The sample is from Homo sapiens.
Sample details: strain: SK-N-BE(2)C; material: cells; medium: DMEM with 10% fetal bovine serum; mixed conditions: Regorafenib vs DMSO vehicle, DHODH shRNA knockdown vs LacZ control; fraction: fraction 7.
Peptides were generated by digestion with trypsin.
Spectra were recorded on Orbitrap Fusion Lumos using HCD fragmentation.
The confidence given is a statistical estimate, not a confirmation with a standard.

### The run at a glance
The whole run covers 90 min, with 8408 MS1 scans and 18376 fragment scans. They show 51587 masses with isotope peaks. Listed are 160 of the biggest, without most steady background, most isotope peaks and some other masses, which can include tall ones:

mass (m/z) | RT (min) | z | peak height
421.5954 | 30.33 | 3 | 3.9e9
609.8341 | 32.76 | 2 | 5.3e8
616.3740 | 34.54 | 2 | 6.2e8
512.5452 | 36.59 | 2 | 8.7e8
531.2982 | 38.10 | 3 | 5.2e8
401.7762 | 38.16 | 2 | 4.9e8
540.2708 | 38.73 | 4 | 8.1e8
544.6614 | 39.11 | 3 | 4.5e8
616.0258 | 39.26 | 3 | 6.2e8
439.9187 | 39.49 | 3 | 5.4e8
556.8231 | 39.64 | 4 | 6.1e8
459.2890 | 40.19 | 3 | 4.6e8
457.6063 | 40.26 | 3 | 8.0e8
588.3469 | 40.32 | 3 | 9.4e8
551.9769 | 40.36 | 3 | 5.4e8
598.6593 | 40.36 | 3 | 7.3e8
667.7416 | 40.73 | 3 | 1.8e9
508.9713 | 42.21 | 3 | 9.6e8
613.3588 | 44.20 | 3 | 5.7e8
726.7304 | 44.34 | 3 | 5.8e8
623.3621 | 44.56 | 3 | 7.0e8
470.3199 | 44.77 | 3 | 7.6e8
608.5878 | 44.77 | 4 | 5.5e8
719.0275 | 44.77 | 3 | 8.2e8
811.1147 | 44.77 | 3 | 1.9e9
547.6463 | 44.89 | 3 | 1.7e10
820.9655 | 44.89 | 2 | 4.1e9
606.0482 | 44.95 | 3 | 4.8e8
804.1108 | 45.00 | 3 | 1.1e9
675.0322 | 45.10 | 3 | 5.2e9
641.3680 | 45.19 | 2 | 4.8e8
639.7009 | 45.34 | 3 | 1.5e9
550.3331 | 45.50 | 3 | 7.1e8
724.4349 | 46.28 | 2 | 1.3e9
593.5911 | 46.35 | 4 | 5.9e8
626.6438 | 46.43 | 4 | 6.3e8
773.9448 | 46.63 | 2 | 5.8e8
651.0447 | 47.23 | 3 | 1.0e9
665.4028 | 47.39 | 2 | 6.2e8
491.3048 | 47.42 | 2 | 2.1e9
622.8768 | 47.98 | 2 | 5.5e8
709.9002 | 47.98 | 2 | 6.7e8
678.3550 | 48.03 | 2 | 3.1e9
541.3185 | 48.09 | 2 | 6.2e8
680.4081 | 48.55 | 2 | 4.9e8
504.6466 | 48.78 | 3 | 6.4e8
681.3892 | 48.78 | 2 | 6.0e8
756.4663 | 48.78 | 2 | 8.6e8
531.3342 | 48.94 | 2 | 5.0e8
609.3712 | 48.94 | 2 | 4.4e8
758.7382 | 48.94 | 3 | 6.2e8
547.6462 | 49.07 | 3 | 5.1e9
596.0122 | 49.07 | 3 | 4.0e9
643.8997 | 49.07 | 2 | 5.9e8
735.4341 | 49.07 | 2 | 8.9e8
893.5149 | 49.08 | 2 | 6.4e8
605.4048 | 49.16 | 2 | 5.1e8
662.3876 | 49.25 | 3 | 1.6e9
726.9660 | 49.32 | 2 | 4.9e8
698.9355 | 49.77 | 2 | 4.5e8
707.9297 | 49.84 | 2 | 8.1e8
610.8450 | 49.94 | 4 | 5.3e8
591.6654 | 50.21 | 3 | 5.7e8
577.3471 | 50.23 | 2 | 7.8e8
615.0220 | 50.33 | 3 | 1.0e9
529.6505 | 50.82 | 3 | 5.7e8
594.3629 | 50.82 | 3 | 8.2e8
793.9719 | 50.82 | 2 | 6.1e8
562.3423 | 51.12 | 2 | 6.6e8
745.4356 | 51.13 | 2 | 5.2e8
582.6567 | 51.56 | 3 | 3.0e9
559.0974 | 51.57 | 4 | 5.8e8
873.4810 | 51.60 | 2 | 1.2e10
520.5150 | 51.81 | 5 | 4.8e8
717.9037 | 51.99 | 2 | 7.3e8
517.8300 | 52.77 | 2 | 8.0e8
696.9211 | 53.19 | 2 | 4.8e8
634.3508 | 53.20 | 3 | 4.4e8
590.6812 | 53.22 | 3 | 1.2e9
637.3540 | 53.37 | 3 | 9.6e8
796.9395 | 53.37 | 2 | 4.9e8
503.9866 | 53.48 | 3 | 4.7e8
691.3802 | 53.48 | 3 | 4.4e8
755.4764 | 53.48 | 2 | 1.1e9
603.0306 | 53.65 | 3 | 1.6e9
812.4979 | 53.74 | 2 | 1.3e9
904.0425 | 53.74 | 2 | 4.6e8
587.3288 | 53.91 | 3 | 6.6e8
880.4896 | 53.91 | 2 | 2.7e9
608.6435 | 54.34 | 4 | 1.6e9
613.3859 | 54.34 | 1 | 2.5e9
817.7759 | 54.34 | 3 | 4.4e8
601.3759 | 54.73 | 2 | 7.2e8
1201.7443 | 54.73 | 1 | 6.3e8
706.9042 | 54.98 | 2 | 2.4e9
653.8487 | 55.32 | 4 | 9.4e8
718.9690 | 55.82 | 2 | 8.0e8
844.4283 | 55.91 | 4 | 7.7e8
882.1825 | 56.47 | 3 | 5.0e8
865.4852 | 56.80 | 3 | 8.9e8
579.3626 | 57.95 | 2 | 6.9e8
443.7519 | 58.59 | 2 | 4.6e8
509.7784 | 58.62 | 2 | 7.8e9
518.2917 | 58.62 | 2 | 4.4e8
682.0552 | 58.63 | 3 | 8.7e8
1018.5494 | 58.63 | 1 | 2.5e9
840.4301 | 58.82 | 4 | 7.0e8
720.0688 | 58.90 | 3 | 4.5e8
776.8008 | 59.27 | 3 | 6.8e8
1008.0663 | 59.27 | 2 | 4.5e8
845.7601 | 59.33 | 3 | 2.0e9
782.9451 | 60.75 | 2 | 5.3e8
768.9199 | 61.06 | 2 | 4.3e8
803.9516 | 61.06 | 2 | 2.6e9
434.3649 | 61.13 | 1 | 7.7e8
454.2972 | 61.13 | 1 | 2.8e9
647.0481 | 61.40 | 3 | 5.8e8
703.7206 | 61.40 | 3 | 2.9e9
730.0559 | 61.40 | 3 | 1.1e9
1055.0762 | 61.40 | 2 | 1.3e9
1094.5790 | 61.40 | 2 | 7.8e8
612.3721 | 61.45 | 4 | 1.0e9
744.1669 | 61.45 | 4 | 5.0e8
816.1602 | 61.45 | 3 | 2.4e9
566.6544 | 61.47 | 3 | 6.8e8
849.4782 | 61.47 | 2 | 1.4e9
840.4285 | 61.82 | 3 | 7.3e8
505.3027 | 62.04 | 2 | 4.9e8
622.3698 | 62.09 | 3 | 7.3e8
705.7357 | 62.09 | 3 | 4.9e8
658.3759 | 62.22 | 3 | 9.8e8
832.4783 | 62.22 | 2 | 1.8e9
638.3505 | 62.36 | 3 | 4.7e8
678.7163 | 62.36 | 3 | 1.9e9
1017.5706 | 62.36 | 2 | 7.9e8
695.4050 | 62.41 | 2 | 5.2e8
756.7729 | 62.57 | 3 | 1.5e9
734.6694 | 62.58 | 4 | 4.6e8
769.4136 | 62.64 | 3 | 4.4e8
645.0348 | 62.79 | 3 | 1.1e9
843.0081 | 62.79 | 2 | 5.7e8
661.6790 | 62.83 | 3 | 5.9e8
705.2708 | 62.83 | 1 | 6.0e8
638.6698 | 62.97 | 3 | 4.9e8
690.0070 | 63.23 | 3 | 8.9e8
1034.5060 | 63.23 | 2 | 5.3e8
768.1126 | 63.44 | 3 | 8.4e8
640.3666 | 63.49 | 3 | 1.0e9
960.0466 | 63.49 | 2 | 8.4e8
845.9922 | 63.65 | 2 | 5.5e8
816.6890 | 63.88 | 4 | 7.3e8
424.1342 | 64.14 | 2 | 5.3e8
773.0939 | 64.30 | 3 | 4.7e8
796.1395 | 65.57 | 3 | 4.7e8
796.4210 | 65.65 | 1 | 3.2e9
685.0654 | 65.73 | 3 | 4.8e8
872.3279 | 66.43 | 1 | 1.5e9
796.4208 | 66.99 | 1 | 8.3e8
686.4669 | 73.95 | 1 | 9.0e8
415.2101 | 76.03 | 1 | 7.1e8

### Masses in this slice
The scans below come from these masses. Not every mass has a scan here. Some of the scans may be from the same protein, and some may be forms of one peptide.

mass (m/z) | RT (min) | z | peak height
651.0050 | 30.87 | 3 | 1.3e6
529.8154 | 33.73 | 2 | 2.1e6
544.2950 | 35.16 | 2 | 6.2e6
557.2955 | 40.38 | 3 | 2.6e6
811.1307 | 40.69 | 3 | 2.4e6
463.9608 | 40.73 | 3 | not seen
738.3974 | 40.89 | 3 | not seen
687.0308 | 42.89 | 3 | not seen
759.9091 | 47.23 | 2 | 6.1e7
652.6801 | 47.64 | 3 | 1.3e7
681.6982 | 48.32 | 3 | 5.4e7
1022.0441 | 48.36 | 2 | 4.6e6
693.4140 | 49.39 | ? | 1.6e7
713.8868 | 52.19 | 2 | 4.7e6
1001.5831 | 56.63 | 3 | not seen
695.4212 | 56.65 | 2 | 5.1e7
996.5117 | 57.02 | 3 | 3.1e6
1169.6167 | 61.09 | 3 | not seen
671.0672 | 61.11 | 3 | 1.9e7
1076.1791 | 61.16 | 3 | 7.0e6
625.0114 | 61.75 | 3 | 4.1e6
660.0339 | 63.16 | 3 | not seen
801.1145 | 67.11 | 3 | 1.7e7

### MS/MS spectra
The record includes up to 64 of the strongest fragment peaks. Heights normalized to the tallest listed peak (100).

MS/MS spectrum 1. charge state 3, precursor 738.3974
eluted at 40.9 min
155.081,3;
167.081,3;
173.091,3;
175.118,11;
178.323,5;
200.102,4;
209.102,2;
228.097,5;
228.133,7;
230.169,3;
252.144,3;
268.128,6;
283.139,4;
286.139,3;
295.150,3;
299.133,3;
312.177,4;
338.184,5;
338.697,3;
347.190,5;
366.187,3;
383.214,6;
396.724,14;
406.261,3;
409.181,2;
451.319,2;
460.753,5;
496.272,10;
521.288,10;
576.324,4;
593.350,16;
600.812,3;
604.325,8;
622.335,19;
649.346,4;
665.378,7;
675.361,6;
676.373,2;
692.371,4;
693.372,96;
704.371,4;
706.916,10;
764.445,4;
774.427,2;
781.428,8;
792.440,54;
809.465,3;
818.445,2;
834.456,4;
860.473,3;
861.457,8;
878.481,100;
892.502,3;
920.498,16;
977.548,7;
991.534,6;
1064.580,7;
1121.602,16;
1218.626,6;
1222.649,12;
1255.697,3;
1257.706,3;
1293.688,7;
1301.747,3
Call: [+304.2071]-TDTAVQATGSVPSTPIAHR, probability 99%
Labelled peaks:
| m/z | ion |
|---|---|
| 155.081 | internal TA-18 |
| 173.091 | internal TA |
| 175.118 | y1 |
| 200.102 | internal QA |
| 209.102 | internal AH |
| 228.133 | internal VQ |
| 268.128 | internal PST-18 |
| 286.139 | internal PST |
| 295.150 | y2-17 |
| 312.177 | y2 |
| 338.697 | y6-18^2 |
| 366.187 | y3-17 |
| 383.214 | y3 |
| 406.261 | b1 |
| 496.272 | internal PSTPI |
| 521.288 | b2 |
| 576.324 | y5-17 |
| 593.350 | y5 |
| 604.325 | b3-18 |
| 622.335 | b3 |
| 665.378 | a4 |
| 675.361 | b4-18 |
| 693.372 | b4 |
| 764.445 | a5 |
| 774.427 | b5-18 |
| 781.428 | y7 |
| 792.440 | b5 |
| 860.473 | y8-18 |
| 861.457 | y8-17 |
| 878.481 | y8 |
| 892.502 | a6 |
| 920.498 | b6 |
| 977.548 | y9 |
| 991.534 | b7 |
| 1064.580 | y10 |
| 1121.602 | y11 |
| 1218.626 | b10-18 |
| 1222.649 | y12 |
| 1293.688 | y13 |

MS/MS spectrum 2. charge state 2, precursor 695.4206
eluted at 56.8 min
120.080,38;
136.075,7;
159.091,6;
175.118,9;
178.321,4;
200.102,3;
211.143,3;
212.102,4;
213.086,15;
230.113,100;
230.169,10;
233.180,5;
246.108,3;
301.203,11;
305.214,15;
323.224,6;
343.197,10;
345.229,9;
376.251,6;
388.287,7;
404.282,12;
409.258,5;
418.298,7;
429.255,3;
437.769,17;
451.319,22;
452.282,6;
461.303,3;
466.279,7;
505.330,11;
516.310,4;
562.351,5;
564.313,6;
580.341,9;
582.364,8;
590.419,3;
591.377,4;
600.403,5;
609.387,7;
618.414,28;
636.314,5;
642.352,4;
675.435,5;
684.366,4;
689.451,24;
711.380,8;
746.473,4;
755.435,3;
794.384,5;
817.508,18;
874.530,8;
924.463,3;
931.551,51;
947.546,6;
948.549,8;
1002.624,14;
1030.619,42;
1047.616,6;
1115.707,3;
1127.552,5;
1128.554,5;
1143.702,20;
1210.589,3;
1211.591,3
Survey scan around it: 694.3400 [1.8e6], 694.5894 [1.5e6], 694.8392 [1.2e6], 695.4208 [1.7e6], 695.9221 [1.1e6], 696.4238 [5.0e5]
Call: [+304.2071]-IRTAQGRQR, probability 70% / something unlisted, probability 30%
Labelled peaks:
| m/z | ion |
|---|---|
| 175.118 | y1 |
| 429.255 | b5-17^2 |
| 437.769 | b5^2 |
| 466.279 | b6^2 |
| 675.435 | b3 |
| 746.473 | b4 |
| 874.530 | b5 |
| 931.551 | b6 |

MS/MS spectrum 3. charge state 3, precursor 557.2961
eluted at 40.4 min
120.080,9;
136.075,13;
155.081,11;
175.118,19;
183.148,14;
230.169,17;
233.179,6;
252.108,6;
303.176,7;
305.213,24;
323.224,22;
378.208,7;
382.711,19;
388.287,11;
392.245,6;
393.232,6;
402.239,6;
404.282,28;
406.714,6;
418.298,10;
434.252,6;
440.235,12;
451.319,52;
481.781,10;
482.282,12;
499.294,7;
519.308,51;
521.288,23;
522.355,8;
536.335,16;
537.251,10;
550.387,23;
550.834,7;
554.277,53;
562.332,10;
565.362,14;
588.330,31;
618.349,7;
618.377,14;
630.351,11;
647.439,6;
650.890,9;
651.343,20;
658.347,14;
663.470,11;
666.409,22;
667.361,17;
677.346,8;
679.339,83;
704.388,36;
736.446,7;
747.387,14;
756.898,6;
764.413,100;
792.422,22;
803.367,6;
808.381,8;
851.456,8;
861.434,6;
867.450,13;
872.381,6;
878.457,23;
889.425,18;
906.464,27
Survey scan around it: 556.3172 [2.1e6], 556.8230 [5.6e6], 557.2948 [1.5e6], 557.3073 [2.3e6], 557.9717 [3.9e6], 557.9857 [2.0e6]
Call: [+304.2071]-VDC[+57.0215]LNPINHQR, probability 99%
Labelled peaks:
| m/z | ion |
|---|---|
| 175.118 | y1 |
| 252.108 | internal NH |
| 303.176 | y2 |
| 305.213 | tag ion |
| 382.711 | y6^2 |
| 404.282 | b1 |
| 440.235 | y3 |
| 519.308 | b2 |
| 537.251 | y4-17 |
| 554.277 | y4 |
| 651.343 | a3 |
| 667.361 | y5 |
| 679.339 | b3 |
| 747.387 | y6-17 |
| 764.413 | y6 |
| 792.422 | b4 |
| 861.434 | y7-17 |
| 878.457 | y7 |
| 906.464 | b5 |

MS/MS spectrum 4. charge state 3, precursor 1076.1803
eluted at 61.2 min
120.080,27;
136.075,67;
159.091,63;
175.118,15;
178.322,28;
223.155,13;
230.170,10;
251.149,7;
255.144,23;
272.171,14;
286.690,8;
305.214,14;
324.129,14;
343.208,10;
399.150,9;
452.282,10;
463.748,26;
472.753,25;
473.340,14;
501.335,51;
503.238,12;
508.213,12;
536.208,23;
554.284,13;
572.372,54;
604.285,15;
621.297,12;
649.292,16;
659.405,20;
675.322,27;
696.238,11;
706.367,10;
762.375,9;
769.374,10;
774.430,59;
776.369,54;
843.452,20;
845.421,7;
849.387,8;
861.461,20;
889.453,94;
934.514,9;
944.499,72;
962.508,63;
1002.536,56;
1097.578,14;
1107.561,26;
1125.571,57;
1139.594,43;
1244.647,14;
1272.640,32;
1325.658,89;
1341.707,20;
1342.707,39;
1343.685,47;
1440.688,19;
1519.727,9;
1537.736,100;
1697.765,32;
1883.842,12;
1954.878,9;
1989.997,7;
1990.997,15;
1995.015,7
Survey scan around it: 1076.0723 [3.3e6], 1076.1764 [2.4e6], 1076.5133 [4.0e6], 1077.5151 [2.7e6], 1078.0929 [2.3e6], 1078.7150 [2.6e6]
Call: [+304.2071]-PVASDSTYFAWC[+57.0215]PDGEHILTATC[+57.0215]APR, probability 99%
Labelled peaks:
| m/z | ion |
|---|---|
| 120.080 | Imm-F |
| 136.075 | Imm-Y |
| 159.091 | Imm-W |
| 175.118 | y1 |
| 223.155 | internal HI-28 |
| 251.149 | internal HI |
| 255.144 | y2-17 |
| 272.171 | y2 |
| 305.214 | tag ion |
| 324.129 | internal GEH |
| 343.208 | y3 |
| 399.150 | internal PDGE |
| 473.340 | a2 |
| 501.335 | b2 |
| 503.238 | y4 |
| 536.208 | internal PDGEH |
| 572.372 | b3 |
| 604.285 | y5 |
| 649.292 | internal PDGEHI |
| 659.405 | b4 |
| 675.322 | y6 |
| 769.374 | y14^2 |
| 774.430 | b5 |
| 776.369 | y7 |
| 843.452 | b6-18 |
| 849.387 | y15^2 |
| 861.461 | b6 |
| 889.453 | y8 |
| 934.514 | a7 |
| 944.499 | b7-18 |
| 962.508 | b7 |
| 1002.536 | y9 |
| 1097.578 | a8 |
| 1107.561 | b8-18 |
| 1125.571 | b8 |
| 1139.594 | y10 |
| 1244.647 | a9 |
| 1272.640 | b9 |
| 1325.658 | y12 |
| 1343.685 | b10 |
| 1440.688 | y13 |
| 1519.727 | y14-18 |
| 1537.736 | y14 |
| 1697.765 | y15 |
| 1883.842 | y16 |
| 1954.878 | y17 |

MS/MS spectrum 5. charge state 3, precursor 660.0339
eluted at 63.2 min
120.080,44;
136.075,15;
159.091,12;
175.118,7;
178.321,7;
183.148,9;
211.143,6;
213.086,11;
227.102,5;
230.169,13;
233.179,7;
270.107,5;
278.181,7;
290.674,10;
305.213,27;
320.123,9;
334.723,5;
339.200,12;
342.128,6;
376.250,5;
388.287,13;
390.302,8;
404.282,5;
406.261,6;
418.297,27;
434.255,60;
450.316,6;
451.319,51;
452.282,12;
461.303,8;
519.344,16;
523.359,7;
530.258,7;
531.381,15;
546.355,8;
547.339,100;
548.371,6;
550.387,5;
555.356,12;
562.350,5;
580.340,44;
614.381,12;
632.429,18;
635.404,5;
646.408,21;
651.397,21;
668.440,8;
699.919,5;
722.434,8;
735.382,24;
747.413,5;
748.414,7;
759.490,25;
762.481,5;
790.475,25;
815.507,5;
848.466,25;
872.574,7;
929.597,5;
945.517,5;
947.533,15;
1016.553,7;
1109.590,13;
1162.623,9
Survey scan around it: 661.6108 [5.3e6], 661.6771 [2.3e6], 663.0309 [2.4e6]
Call: [+304.2071]-FQPLFGDFAAEK[+304.2071], probability 99%
Labelled peaks:
| m/z | ion |
|---|---|
| 120.080 | Imm-F |
| 305.213 | tag ion |
| 320.123 | internal FGD |
| 339.200 | internal QPL |
| 451.319 | y1 |
| 452.282 | b1 |
| 530.258 | internal PLFGD |
| 562.350 | y2-18 |
| 580.340 | b2 |
| 651.397 | y3 |
| 722.434 | y4 |
| 762.481 | a4 |
| 790.475 | b4 |
| 1109.590 | b7 |

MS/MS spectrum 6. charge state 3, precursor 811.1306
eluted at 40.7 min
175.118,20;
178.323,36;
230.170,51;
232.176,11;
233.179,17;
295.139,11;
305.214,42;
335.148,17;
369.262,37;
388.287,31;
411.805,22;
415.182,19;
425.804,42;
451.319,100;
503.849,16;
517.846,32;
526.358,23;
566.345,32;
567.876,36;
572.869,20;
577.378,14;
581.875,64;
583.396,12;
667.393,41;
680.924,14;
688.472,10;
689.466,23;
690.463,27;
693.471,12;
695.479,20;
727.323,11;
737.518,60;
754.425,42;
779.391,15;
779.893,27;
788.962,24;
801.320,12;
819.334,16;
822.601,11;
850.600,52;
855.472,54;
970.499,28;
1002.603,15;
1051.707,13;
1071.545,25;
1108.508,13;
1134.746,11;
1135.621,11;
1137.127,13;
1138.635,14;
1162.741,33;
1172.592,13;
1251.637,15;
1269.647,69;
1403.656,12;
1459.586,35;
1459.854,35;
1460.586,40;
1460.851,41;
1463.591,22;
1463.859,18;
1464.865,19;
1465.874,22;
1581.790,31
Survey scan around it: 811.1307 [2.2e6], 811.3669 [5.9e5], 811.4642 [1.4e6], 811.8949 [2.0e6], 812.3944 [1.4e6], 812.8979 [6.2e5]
Call: [+304.2071]-K[+304.2071]LPSQPTTDTSTDK[+304.2071], probability 99%
Labelled peaks:
| m/z | ion |
|---|---|
| 305.214 | tag ion |
| 369.262 | b1^2 |
| 415.182 | internal PTTD |
| 425.804 | b2^2 |
| 451.319 | y1 |
| 517.846 | b4^2 |
| 566.345 | y2 |
| 572.869 | b5-18^2 |
| 581.875 | b5^2 |
| 667.393 | y3 |
| 680.924 | b7^2 |
| 737.518 | b1 |
| 754.425 | y4 |
| 788.962 | b9^2 |
| 822.601 | a2 |
| 850.600 | b2 |
| 855.472 | y5 |
| 970.499 | y6 |
| 1071.545 | y7 |
| 1134.746 | a5 |
| 1162.741 | b5 |
| 1172.592 | y8 |
| 1251.637 | y9-18 |
| 1269.647 | y9 |
| 1581.790 | y12 |

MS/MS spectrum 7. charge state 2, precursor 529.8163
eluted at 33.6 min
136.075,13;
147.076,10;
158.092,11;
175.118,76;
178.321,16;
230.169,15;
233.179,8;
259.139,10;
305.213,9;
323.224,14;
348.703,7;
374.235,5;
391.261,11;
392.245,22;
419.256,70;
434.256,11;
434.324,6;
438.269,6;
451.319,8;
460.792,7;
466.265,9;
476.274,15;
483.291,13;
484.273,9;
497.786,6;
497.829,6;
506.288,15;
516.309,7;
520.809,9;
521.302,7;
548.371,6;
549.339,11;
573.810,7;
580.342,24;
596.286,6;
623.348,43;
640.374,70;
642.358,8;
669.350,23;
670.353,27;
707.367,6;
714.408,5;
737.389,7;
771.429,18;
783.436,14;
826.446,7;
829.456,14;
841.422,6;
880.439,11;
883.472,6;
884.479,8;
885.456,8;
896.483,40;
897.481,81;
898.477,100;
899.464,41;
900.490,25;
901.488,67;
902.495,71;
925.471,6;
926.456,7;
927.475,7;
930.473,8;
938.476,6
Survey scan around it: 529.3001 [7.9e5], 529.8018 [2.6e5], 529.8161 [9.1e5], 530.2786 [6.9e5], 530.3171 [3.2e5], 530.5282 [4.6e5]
Call: [+304.2071]-NPPTGLR, probability 95%
Labelled peaks:
| m/z | ion |
|---|---|
| 158.092 | y1-17 |
| 175.118 | y1 |
| 305.213 | tag ion |
| 391.261 | a1 |
| 419.256 | b1 |
| 466.265 | internal PPTGL |
| 516.309 | b2 |
| 520.809 | parent-18^2 |
| 521.302 | parent-17^2 |
| 623.348 | y6-17 |
| 640.374 | y6 |
| 714.408 | b4 |
| 771.429 | b5 |

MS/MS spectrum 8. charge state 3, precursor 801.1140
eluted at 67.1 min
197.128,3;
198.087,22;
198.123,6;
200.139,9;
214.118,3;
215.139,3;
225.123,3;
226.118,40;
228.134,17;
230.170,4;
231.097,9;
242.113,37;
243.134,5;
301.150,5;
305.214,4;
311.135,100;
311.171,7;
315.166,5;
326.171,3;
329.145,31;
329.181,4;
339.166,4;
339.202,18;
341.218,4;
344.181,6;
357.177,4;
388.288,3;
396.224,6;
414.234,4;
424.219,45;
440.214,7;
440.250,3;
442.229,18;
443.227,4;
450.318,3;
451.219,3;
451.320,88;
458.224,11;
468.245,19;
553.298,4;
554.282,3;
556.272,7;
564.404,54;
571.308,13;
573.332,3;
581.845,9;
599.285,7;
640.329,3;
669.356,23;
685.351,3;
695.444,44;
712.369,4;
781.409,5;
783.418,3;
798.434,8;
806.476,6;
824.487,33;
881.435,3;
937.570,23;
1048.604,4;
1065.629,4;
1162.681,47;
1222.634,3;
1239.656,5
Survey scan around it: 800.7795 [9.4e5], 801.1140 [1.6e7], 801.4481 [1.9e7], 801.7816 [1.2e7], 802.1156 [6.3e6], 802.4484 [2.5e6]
Call: [+42.0106]-AQSINITELNLPQLEMLK[+304.2071], probability 99%
Labelled peaks:
| m/z | ion |
|---|---|
| 197.128 | internal IT-18 |
| 198.123 | internal PQ-28 |
| 200.139 | internal IN-28 |
| 214.118 | a2 |
| 215.139 | internal IT |
| 225.123 | internal EL-18 |
| 226.118 | internal PQ |
| 228.134 | internal IN |
| 231.097 | internal TE |
| 242.113 | b2 |
| 243.134 | internal EL |
| 301.150 | a3 |
| 305.214 | tag ion |
| 311.135 | b3-18 |
| 311.171 | internal QSI-18 |
| 315.166 | internal SIN |
| 326.171 | internal ITE-18 |
| 329.145 | b3 |
| 329.181 | internal QSI |
| 339.166 | internal ELN-18 |
| 339.202 | internal LPQ |
| 341.218 | internal INI |
| 344.181 | internal ITE |
| 357.177 | internal ELN |
| 414.234 | a4 |
| 424.219 | b4-18 |
| 442.229 | b4 |
| 443.227 | internal QSIN |
| 451.320 | y1 |
| 458.224 | internal NITE |
| 468.245 | internal PQLE |
| 556.272 | b5 |
| 564.404 | y2 |
| 573.332 | y7-17^2 |
| 581.845 | y7^2 |
| 599.285 | internal PQLEM |
| 669.356 | b6 |
| 695.444 | y3 |
| 712.369 | internal PQLEML |
| 806.476 | y4-18 |
| 824.487 | y4 |
| 881.435 | b8-18 |
| 937.570 | y5 |
| 1048.604 | y6-17 |
| 1065.629 | y6 |
| 1162.681 | y7 |
| 1222.634 | b11-17 |
| 1239.656 | b11 |

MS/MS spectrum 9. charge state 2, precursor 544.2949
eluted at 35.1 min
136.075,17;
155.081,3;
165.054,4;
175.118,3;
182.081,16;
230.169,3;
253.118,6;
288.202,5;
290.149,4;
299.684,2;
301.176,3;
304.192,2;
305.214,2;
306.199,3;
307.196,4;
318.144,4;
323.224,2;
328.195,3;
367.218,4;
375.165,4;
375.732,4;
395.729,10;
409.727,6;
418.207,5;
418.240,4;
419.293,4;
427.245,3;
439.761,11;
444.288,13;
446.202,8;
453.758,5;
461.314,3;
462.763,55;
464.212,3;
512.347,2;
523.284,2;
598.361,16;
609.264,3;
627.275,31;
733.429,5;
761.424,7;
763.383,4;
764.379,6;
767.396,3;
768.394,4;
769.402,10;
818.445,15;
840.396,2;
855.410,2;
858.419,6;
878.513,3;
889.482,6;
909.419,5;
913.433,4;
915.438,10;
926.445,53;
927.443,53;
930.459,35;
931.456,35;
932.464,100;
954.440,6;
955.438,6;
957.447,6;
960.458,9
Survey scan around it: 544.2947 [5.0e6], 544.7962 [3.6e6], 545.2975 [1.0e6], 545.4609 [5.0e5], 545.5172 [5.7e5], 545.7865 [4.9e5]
Call: [+304.2071]-RPGYGAY, probability 75% / something unlisted, probability 25%
Labelled peaks:
| m/z | ion |
|---|---|
| 136.075 | Imm-Y |
| 182.081 | y1 |
| 253.118 | y2 |
| 305.214 | tag ion |
| 409.727 | b5-17^2 |
| 418.240 | b5^2 |
| 453.758 | b6^2 |
| 461.314 | b1 |
| 598.361 | b3-17 |
| 627.275 | y6 |
| 761.424 | b4-17 |
| 818.445 | b5-17 |
| 889.482 | b6-17 |

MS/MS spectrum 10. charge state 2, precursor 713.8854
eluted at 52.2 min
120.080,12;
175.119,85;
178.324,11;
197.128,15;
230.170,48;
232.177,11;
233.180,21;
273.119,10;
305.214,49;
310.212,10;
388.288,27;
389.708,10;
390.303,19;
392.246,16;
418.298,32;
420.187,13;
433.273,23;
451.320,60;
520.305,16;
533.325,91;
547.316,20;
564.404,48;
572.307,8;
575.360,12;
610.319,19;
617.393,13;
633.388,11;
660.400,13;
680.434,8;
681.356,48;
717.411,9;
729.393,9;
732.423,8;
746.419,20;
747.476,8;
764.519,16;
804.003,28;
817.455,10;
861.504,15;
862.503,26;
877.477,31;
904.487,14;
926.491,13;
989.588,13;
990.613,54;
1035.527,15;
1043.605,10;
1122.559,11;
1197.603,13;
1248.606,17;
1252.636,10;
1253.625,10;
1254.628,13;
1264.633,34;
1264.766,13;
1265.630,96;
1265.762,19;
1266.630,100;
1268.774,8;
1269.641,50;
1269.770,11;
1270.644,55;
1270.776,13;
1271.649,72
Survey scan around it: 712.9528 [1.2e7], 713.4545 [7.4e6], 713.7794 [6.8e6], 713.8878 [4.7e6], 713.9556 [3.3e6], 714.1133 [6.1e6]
Call: [+304.2071]-SMSAPVIFDR, probability 99%
Labelled peaks:
| m/z | ion |
|---|---|
| 120.080 | Imm-F |
| 175.119 | y1 |
| 273.119 | y2-17 |
| 305.214 | tag ion |
| 392.246 | b1 |
| 420.187 | y3-17 |
| 610.319 | b3 |
| 681.356 | b4 |
| 729.393 | y6-17 |
| 746.419 | y6 |
| 817.455 | y7 |
| 877.477 | b6 |
| 904.487 | y8 |
| 1035.527 | y9 |

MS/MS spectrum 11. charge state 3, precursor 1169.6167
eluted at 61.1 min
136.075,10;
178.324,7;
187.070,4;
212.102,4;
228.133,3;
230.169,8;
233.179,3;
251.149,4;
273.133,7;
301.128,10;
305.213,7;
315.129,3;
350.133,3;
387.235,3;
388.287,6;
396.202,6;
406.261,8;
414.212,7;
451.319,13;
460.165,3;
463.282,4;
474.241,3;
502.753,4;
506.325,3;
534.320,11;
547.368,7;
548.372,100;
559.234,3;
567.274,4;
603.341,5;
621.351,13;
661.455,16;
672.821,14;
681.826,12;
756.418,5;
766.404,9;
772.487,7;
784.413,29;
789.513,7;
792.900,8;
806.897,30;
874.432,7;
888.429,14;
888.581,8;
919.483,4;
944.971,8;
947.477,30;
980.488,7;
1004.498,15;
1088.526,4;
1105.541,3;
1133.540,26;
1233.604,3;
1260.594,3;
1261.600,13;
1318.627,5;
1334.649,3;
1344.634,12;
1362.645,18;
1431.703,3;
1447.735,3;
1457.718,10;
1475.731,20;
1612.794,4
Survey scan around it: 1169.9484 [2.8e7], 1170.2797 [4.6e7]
Call: [+304.2071]-TGASYYGEQTLHYIATN[+0.9840]GESAVVQLPK[+304.2071], probability 85% / [+304.2071]-TGASYYGEQTLHYIATNGESAVVQLPK[+304.2071] as its M+1 isotope, probability 10%
Labelled peaks, assuming the first:
| m/z | ion |
|---|---|
| 136.075 | Imm-Y |
| 187.070 | internal GE |
| 228.133 | internal VQ |
| 251.149 | internal LH |
| 273.133 | internal HY-28 |
| 301.128 | internal HY |
| 305.213 | tag ion |
| 315.129 | internal GEQ |
| 350.133 | internal YGE |
| 406.261 | b1 |
| 414.212 | internal LHY |
| 451.319 | y1 |
| 463.282 | b2 |
| 506.325 | a3 |
| 534.320 | b3 |
| 548.372 | y2 |
| 603.341 | b4-18 |
| 621.351 | b4 |
| 661.455 | y3 |
| 756.418 | a5 |
| 766.404 | b5-18 |
| 772.487 | y4-17 |
| 784.413 | b5 |
| 789.513 | y4 |
| 806.897 | b12^2 |
| 888.429 | b13^2 |
| 888.581 | y5 |
| 919.483 | a6 |
| 944.971 | b14^2 |
| 947.477 | b6 |
| 980.488 | b15^2 |
| 1004.498 | b7 |
| 1088.526 | b17^2 |
| 1105.541 | a8 |
| 1133.540 | b8 |
| 1233.604 | a9 |
| 1260.594 | b21^2 |
| 1261.600 | b9 |
| 1334.649 | a10 |
| 1344.634 | b10-18 |
| 1362.645 | b10 |
| 1447.735 | a11 |
| 1457.718 | b11-18 |
| 1475.731 | b11 |
| 1612.794 | b12 |

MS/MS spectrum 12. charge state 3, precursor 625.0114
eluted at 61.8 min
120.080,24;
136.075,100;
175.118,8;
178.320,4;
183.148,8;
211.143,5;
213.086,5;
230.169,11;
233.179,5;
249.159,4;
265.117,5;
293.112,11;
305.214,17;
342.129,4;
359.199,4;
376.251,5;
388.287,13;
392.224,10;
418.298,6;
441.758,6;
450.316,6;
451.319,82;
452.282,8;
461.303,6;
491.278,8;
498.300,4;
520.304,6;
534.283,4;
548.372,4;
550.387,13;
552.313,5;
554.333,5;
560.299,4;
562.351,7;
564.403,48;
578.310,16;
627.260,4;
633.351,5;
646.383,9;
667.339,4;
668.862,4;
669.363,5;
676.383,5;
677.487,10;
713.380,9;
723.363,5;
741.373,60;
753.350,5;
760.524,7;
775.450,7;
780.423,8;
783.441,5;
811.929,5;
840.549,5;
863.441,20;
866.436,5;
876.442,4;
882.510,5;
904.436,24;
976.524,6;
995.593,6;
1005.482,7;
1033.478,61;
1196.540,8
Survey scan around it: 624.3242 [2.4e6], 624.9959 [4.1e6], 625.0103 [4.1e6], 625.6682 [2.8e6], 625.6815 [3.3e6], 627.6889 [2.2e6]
Call: [+304.2071]-ADSYYEYLLK[+304.2071], probability 99%
Labelled peaks:
| m/z | ion |
|---|---|
| 136.075 | Imm-Y |
| 265.117 | internal YE-28 |
| 293.112 | internal YE |
| 305.214 | tag ion |
| 376.251 | b1 |
| 451.319 | y1 |
| 491.278 | b2 |
| 560.299 | b3-18 |
| 564.403 | y2 |
| 578.310 | b3 |
| 677.487 | y3 |
| 713.380 | a4 |
| 723.363 | b4-18 |
| 741.373 | b4 |
| 840.549 | y4 |
| 876.442 | a5 |
| 904.436 | b5 |
| 1005.482 | a6 |
| 1033.478 | b6 |
| 1196.540 | b7 |

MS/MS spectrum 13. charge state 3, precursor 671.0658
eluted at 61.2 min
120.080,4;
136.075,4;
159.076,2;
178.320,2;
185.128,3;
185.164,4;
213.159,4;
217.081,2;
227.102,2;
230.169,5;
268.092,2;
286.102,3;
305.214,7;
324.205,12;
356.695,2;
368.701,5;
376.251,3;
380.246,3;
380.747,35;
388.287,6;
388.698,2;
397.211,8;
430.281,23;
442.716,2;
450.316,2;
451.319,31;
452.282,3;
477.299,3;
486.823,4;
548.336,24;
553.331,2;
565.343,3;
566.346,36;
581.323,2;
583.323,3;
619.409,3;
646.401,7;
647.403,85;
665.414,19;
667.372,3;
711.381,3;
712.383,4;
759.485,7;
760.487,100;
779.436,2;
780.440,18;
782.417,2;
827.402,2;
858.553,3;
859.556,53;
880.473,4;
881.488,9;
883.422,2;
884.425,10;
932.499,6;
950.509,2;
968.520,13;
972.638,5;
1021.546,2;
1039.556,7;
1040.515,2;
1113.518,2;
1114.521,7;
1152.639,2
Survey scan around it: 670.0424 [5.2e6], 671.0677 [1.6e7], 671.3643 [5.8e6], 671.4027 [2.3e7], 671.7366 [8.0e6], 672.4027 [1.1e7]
Call: [+304.2071]-ATAVLVIASTDVDK[+304.2071], probability 99%
Labelled peaks:
| m/z | ion |
|---|---|
| 159.076 | internal AS |
| 185.128 | internal IA |
| 185.164 | internal VL-28 |
| 213.159 | internal VL |
| 217.081 | internal TD |
| 305.214 | tag ion |
| 324.205 | y3-18^2 |
| 376.251 | b1 |
| 451.319 | y1 |
| 477.299 | b2 |
| 548.336 | b3 |
| 566.346 | y2 |
| 619.409 | a4 |
| 647.403 | b4 |
| 665.414 | y3 |
| 760.487 | b5 |
| 780.440 | y4 |
| 859.556 | b6 |
| 881.488 | y5 |
| 950.509 | y6-18 |
| 968.520 | y6 |
| 972.638 | b7 |
| 1021.546 | y7-18 |
| 1039.556 | y7 |
| 1152.639 | y8 |

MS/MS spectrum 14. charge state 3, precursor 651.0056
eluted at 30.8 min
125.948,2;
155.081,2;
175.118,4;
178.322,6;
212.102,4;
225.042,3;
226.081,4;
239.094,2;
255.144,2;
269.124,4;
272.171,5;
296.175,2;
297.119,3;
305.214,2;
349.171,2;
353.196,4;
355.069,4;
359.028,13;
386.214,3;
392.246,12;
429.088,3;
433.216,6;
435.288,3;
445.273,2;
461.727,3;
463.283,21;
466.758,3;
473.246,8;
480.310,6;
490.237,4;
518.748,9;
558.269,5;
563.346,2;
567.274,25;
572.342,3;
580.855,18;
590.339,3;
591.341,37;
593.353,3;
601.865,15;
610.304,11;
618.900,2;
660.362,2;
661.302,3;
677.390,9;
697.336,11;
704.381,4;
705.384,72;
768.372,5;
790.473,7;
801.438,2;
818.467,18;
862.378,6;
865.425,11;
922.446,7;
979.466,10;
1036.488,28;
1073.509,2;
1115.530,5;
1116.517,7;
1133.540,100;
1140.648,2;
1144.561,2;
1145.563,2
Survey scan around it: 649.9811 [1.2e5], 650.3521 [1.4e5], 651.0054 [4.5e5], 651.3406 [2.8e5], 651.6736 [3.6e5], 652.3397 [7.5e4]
Call: [+304.2071]-SAQNLPGGGPASHSNPR, probability 99%
Labelled peaks:
| m/z | ion |
|---|---|
| 155.081 | internal PG |
| 175.118 | y1 |
| 212.102 | internal NP |
| 255.144 | y2-17 |
| 269.124 | internal PGGG |
| 272.171 | y2 |
| 305.214 | tag ion |
| 349.171 | y6^2 |
| 386.214 | y3 |
| 392.246 | b1 |
| 433.216 | y8^2 |
| 435.288 | a2 |
| 445.273 | b2-18 |
| 461.727 | y9^2 |
| 463.283 | b2 |
| 473.246 | y4 |
| 490.237 | y10^2 |
| 518.748 | y11^2 |
| 558.269 | y12-18^2 |
| 563.346 | a3 |
| 567.274 | y12^2 |
| 591.341 | b3 |
| 610.304 | y5 |
| 677.390 | a4 |
| 697.336 | y6 |
| 705.384 | b4 |
| 768.372 | y7 |
| 790.473 | a5 |
| 801.438 | b5-17 |
| 818.467 | b5 |
| 865.425 | y8 |
| 922.446 | y9 |
| 979.466 | y10 |
| 1036.488 | y11 |
| 1115.530 | y12-18 |
| 1116.517 | y12-17 |
| 1133.540 | y12 |

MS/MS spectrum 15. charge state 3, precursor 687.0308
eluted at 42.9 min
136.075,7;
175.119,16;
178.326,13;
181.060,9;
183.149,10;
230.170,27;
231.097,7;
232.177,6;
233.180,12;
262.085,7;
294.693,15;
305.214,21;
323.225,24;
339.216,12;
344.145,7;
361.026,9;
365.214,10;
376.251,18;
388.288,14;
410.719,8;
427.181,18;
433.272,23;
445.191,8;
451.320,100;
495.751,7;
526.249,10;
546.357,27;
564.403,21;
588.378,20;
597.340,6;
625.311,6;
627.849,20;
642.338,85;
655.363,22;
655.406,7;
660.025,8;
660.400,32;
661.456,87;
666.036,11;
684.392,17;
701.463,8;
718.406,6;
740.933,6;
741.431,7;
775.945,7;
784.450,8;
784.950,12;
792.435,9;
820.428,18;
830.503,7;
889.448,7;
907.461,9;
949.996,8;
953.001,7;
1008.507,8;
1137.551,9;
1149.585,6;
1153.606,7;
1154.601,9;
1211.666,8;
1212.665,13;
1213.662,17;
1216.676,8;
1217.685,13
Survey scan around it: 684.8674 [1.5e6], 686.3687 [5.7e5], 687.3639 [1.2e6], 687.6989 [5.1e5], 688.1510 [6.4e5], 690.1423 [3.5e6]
Call: [+304.2071]-AGLNC[+57.0215]STENM[+15.9949]PIK[+304.2071], probability 99%
Labelled peaks:
| m/z | ion |
|---|---|
| 305.214 | tag ion |
| 376.251 | b1 |
| 433.272 | b2 |
| 451.320 | y1 |
| 546.357 | b3 |
| 564.403 | y2 |
| 660.400 | b4 |
| 661.456 | y3 |
| 792.435 | a5 |
| 820.428 | b5 |
| 889.448 | b6-18 |
| 907.461 | b6 |
| 1008.507 | b7 |
| 1137.551 | b8 |

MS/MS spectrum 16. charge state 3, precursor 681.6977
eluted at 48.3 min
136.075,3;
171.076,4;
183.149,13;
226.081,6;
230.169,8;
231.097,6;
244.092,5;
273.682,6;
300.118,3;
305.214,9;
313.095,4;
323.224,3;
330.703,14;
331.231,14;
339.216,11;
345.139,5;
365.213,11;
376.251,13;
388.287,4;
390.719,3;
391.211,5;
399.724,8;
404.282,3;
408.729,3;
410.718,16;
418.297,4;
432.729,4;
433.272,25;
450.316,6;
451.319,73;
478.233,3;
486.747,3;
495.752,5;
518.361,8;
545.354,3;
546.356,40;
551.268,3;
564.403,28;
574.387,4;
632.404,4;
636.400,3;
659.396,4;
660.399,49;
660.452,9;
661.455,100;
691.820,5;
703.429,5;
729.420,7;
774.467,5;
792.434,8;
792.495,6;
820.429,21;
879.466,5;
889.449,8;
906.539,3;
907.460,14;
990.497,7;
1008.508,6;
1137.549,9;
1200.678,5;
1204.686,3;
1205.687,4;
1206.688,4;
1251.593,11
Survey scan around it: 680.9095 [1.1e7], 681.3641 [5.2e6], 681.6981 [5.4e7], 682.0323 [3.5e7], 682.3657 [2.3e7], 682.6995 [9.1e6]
Compared with scan 15, this peptide measures about 16.00 Da lighter. Shared peaks include that scan's b4, b5, b6, b7, b8, y1, y2 and y3.
Call: [+304.2071]-AGLNC[+57.0215]STENMPIK[+304.2071], probability 99%
Labelled peaks:
| m/z | ion |
|---|---|
| 226.081 | internal EN-18 |
| 231.097 | internal TE |
| 244.092 | internal EN |
| 305.214 | tag ion |
| 331.231 | y3^2 |
| 345.139 | internal TEN |
| 376.251 | b1 |
| 433.272 | b2 |
| 451.319 | y1 |
| 518.361 | a3 |
| 546.356 | b3 |
| 564.403 | y2 |
| 632.404 | a4 |
| 660.399 | b4 |
| 661.455 | y3 |
| 792.434 | a5 |
| 792.495 | y4 |
| 820.429 | b5 |
| 879.466 | a6 |
| 889.449 | b6-18 |
| 906.539 | y5 |
| 907.460 | b6 |
| 990.497 | b7-18 |
| 1008.508 | b7 |
| 1137.549 | b8 |
| 1251.593 | b9 |

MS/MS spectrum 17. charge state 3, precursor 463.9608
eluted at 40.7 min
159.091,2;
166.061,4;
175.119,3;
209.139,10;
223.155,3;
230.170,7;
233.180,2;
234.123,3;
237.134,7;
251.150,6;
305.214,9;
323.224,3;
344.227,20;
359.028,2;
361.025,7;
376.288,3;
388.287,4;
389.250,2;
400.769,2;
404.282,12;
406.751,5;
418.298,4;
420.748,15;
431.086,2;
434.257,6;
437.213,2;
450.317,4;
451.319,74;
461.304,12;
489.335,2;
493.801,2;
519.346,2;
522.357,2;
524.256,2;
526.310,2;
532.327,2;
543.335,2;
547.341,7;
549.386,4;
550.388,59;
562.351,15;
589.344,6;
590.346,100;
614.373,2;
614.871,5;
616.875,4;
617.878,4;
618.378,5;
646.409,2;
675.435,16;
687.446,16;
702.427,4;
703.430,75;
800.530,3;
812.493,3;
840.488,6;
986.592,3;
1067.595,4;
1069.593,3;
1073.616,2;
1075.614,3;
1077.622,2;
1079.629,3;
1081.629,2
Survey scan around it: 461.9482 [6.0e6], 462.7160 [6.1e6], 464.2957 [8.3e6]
Call: [+304.2071]-VGEIHVK[+304.2071], probability 99%
Labelled peaks:
| m/z | ion |
|---|---|
| 209.139 | internal HV-28 |
| 223.155 | internal IH-28 |
| 237.134 | internal HV |
| 251.150 | internal IH |
| 305.214 | tag ion |
| 344.227 | y3^2 |
| 376.288 | a1 |
| 400.769 | y4^2 |
| 404.282 | b1 |
| 420.748 | b5^2 |
| 437.213 | internal GEIH |
| 451.319 | y1 |
| 461.304 | b2 |
| 493.801 | y6^2 |
| 550.388 | y2 |
| 562.351 | a3 |
| 590.346 | b3 |
| 675.435 | a4 |
| 687.446 | y3 |
| 703.430 | b4 |
| 800.530 | y4 |
| 812.493 | a5 |
| 840.488 | b5 |
| 986.592 | y6 |

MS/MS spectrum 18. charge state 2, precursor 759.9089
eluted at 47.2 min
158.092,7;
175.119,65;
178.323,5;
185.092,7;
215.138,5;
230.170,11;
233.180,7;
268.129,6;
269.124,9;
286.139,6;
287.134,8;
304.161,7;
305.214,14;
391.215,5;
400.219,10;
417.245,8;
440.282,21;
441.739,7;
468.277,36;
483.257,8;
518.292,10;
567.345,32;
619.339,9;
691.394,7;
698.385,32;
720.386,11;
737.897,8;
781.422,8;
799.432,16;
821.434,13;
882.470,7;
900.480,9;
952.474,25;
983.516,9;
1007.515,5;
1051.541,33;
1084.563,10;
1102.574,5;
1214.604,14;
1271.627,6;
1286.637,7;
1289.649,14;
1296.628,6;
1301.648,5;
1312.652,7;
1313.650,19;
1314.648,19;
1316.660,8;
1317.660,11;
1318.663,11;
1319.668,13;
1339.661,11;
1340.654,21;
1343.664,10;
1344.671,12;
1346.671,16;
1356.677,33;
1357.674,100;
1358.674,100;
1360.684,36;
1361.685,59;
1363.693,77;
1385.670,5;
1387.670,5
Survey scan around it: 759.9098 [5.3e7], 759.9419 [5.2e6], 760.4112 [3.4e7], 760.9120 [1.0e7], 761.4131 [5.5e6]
Call: [+304.2071]-YVMTTTTLER, probability 99%
Labelled peaks:
| m/z | ion |
|---|---|
| 158.092 | y1-17 |
| 175.119 | y1 |
| 287.134 | y2-17 |
| 304.161 | y2 |
| 305.214 | tag ion |
| 400.219 | y3-17 |
| 417.245 | y3 |
| 440.282 | a1 |
| 468.277 | b1 |
| 518.292 | y4 |
| 567.345 | b2 |
| 619.339 | y5 |
| 698.385 | b3 |
| 720.386 | y6 |
| 781.422 | b4-18 |
| 799.432 | b4 |
| 821.434 | y7 |
| 882.470 | b5-18 |
| 900.480 | b5 |
| 952.474 | y8 |
| 983.516 | b6-18 |
| 1051.541 | y9 |
| 1084.563 | b7-18 |
| 1102.574 | b7 |

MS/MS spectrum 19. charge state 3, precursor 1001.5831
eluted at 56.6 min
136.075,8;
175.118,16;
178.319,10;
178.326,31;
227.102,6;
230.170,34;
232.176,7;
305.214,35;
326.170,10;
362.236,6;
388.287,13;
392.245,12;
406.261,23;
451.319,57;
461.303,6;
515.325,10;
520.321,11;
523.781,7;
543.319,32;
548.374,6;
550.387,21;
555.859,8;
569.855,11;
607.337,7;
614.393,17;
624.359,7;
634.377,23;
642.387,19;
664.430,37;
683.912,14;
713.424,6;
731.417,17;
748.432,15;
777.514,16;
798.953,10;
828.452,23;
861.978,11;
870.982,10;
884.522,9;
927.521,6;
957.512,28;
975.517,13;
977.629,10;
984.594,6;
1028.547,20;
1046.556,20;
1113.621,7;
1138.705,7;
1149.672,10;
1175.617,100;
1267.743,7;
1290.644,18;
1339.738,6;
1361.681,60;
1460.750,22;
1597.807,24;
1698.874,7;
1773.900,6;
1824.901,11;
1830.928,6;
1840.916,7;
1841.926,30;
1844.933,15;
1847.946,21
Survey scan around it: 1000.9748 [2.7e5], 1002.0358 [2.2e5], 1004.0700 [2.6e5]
Call: [+304.2071]-SSQK[+304.2071]VEVETSGIGDSLLNVK[+304.2071], probability 90%
Labelled peaks:
| m/z | ion |
|---|---|
| 305.214 | tag ion |
| 392.245 | b1 |
| 451.319 | y1 |
| 520.321 | b4^2 |
| 550.387 | y2 |
| 569.855 | b5^2 |
| 607.337 | b3 |
| 634.377 | b6^2 |
| 664.430 | y3 |
| 683.912 | b7^2 |
| 748.432 | b8^2 |
| 777.514 | y4 |
| 798.953 | b9^2 |
| 861.978 | b11-18^2 |
| 870.982 | b11^2 |
| 927.521 | b12^2 |
| 977.629 | y6 |
| 1138.705 | b5 |
| 1149.672 | y8 |
| 1267.743 | b6 |

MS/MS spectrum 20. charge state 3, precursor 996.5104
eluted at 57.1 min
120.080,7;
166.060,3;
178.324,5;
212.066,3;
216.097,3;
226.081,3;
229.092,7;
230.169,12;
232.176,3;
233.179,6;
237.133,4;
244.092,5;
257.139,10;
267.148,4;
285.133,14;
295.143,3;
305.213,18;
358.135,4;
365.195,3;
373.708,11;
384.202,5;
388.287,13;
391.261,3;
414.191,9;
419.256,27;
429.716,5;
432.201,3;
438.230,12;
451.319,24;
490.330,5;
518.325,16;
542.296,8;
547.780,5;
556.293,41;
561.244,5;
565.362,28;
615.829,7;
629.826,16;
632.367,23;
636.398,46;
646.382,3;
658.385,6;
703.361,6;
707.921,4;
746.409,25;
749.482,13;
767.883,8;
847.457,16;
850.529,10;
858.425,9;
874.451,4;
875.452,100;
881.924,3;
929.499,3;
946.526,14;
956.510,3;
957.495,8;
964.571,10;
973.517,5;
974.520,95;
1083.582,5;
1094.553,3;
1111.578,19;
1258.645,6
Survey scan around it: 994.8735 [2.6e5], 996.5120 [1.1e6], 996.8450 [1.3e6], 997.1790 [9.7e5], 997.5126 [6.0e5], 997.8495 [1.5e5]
Call: [+304.2071]-NVNNEVHFFENNNFNTIANK[+304.2071], probability 99%
Labelled peaks:
| m/z | ion |
|---|---|
| 120.080 | Imm-F |
| 216.097 | internal NT |
| 226.081 | internal NE-18 |
| 229.092 | internal NN |
| 237.133 | internal VH |
| 244.092 | internal NE |
| 257.139 | internal HF-28 |
| 267.148 | internal FF-28 |
| 285.133 | internal HF |
| 295.143 | internal FF |
| 305.213 | tag ion |
| 358.135 | internal NNE |
| 384.202 | internal VHF |
| 391.261 | a1 |
| 419.256 | b1 |
| 432.201 | internal HFF |
| 451.319 | y1 |
| 490.330 | a2 |
| 518.325 | b2 |
| 547.780 | b7-17^2 |
| 556.293 | b7^2 |
| 561.244 | internal HFFE |
| 565.362 | y2 |
| 629.826 | b8^2 |
| 632.367 | b3 |
| 636.398 | y3 |
| 703.361 | b9^2 |
| 746.409 | b4 |
| 749.482 | y4 |
| 767.883 | b10^2 |
| 847.457 | a5 |
| 850.529 | y5 |
| 858.425 | b5-17 |
| 875.452 | b5 |
| 881.924 | b12^2 |
| 946.526 | a6 |
| 956.510 | b6-18 |
| 957.495 | b6-17 |
| 964.571 | y6 |
| 974.520 | b6 |
| 1083.582 | a7 |
| 1094.553 | b7-17 |
| 1111.578 | b7 |
| 1258.645 | b8 |

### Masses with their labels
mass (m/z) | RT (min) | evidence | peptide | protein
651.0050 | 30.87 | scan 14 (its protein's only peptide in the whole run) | [+304.2071]-SAQNLPGGGPASHSNPR | CEP41 (rests on one peptide)
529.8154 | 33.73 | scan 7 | [+304.2071]-NPPTGLR | RRS1
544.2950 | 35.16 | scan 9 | [+304.2071]-RPGYGAY (uncertain) | EIF2S1, if the peptide is right
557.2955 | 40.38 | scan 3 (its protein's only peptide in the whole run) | [+304.2071]-VDC[+57.0215]LNPINHQR | PIKFYVE (rests on one peptide)
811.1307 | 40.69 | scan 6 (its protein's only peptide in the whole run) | [+304.2071]-K[+304.2071]LPSQPTTDTSTDK[+304.2071] | BOD1L1 (rests on one peptide)
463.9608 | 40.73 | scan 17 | [+304.2071]-VGEIHVK[+304.2071] | ZC3H11A (or a close relative)
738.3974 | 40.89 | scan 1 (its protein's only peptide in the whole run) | [+304.2071]-TDTAVQATGSVPSTPIAHR | NDE1 (rests on one peptide)
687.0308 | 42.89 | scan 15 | [+304.2071]-AGLNC[+57.0215]STENM[+15.9949]PIK[+304.2071] | EIF2S1
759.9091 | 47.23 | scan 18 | [+304.2071]-YVMTTTTLER | EIF2S1
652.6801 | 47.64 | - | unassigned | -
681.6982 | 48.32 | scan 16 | [+304.2071]-AGLNC[+57.0215]STENMPIK[+304.2071] | EIF2S1
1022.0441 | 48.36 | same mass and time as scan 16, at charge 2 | [+304.2071]-AGLNC[+57.0215]STENMPIK[+304.2071] | EIF2S1
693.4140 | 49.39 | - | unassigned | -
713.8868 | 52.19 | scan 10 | [+304.2071]-SMSAPVIFDR | SNX2
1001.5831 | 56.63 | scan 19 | [+304.2071]-SSQK[+304.2071]VEVETSGIGDSLLNVK[+304.2071] | ZC3H11A
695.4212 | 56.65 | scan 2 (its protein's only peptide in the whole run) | [+304.2071]-IRTAQGRQR (uncertain) | OR10S1, if the peptide is right (rests on one peptide)
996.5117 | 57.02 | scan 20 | [+304.2071]-NVNNEVHFFENNNFNTIANK[+304.2071] | EIF2A
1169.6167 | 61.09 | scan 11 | [+304.2071]-TGASYYGEQTLHYIATN[+0.9840]GESAVVQLPK[+304.2071] | EIF2A
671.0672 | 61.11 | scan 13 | [+304.2071]-ATAVLVIASTDVDK[+304.2071] | EIF2A
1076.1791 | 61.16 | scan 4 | [+304.2071]-PVASDSTYFAWC[+57.0215]PDGEHILTATC[+57.0215]APR | EIF2A
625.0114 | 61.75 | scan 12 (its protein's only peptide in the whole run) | [+304.2071]-ADSYYEYLLK[+304.2071] | MAN1B1 (rests on one peptide)
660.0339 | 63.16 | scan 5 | [+304.2071]-FQPLFGDFAAEK[+304.2071] | RRS1
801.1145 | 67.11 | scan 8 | [+42.0106]-AQSINITELNLPQLEMLK[+304.2071] | PFDN5

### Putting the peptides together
- Scans 4, 11, 13 and 20: 4 peptides of Eukaryotic translation initiation factor 2A (EIF2A, Q9BY44). These scans cover residues 145-164, 232-272 and 355-380 of its 585 residues.
- Scans 5 and 7: 2 peptides of Ribosome biogenesis regulatory protein homolog (RRS1, Q15050). These scans cover residues 45-51 and 254-265 of its 365 residues.
- Scans 15, 16 and 18: 2 peptides of Eukaryotic translation initiation factor 2 subunit 1 (EIF2S1, P05198). These scans cover residues 214-226 and 235-244 of its 315 residues. Scan 9 may belong here too.
- Scans 17 and 19: 2 peptides of Zinc finger CCCH domain-containing protein 11A (ZC3H11A, O75152). These scans cover residues 353-359 and 616-635 of its 810 residues. 1 of the peptides could also come from a close relative.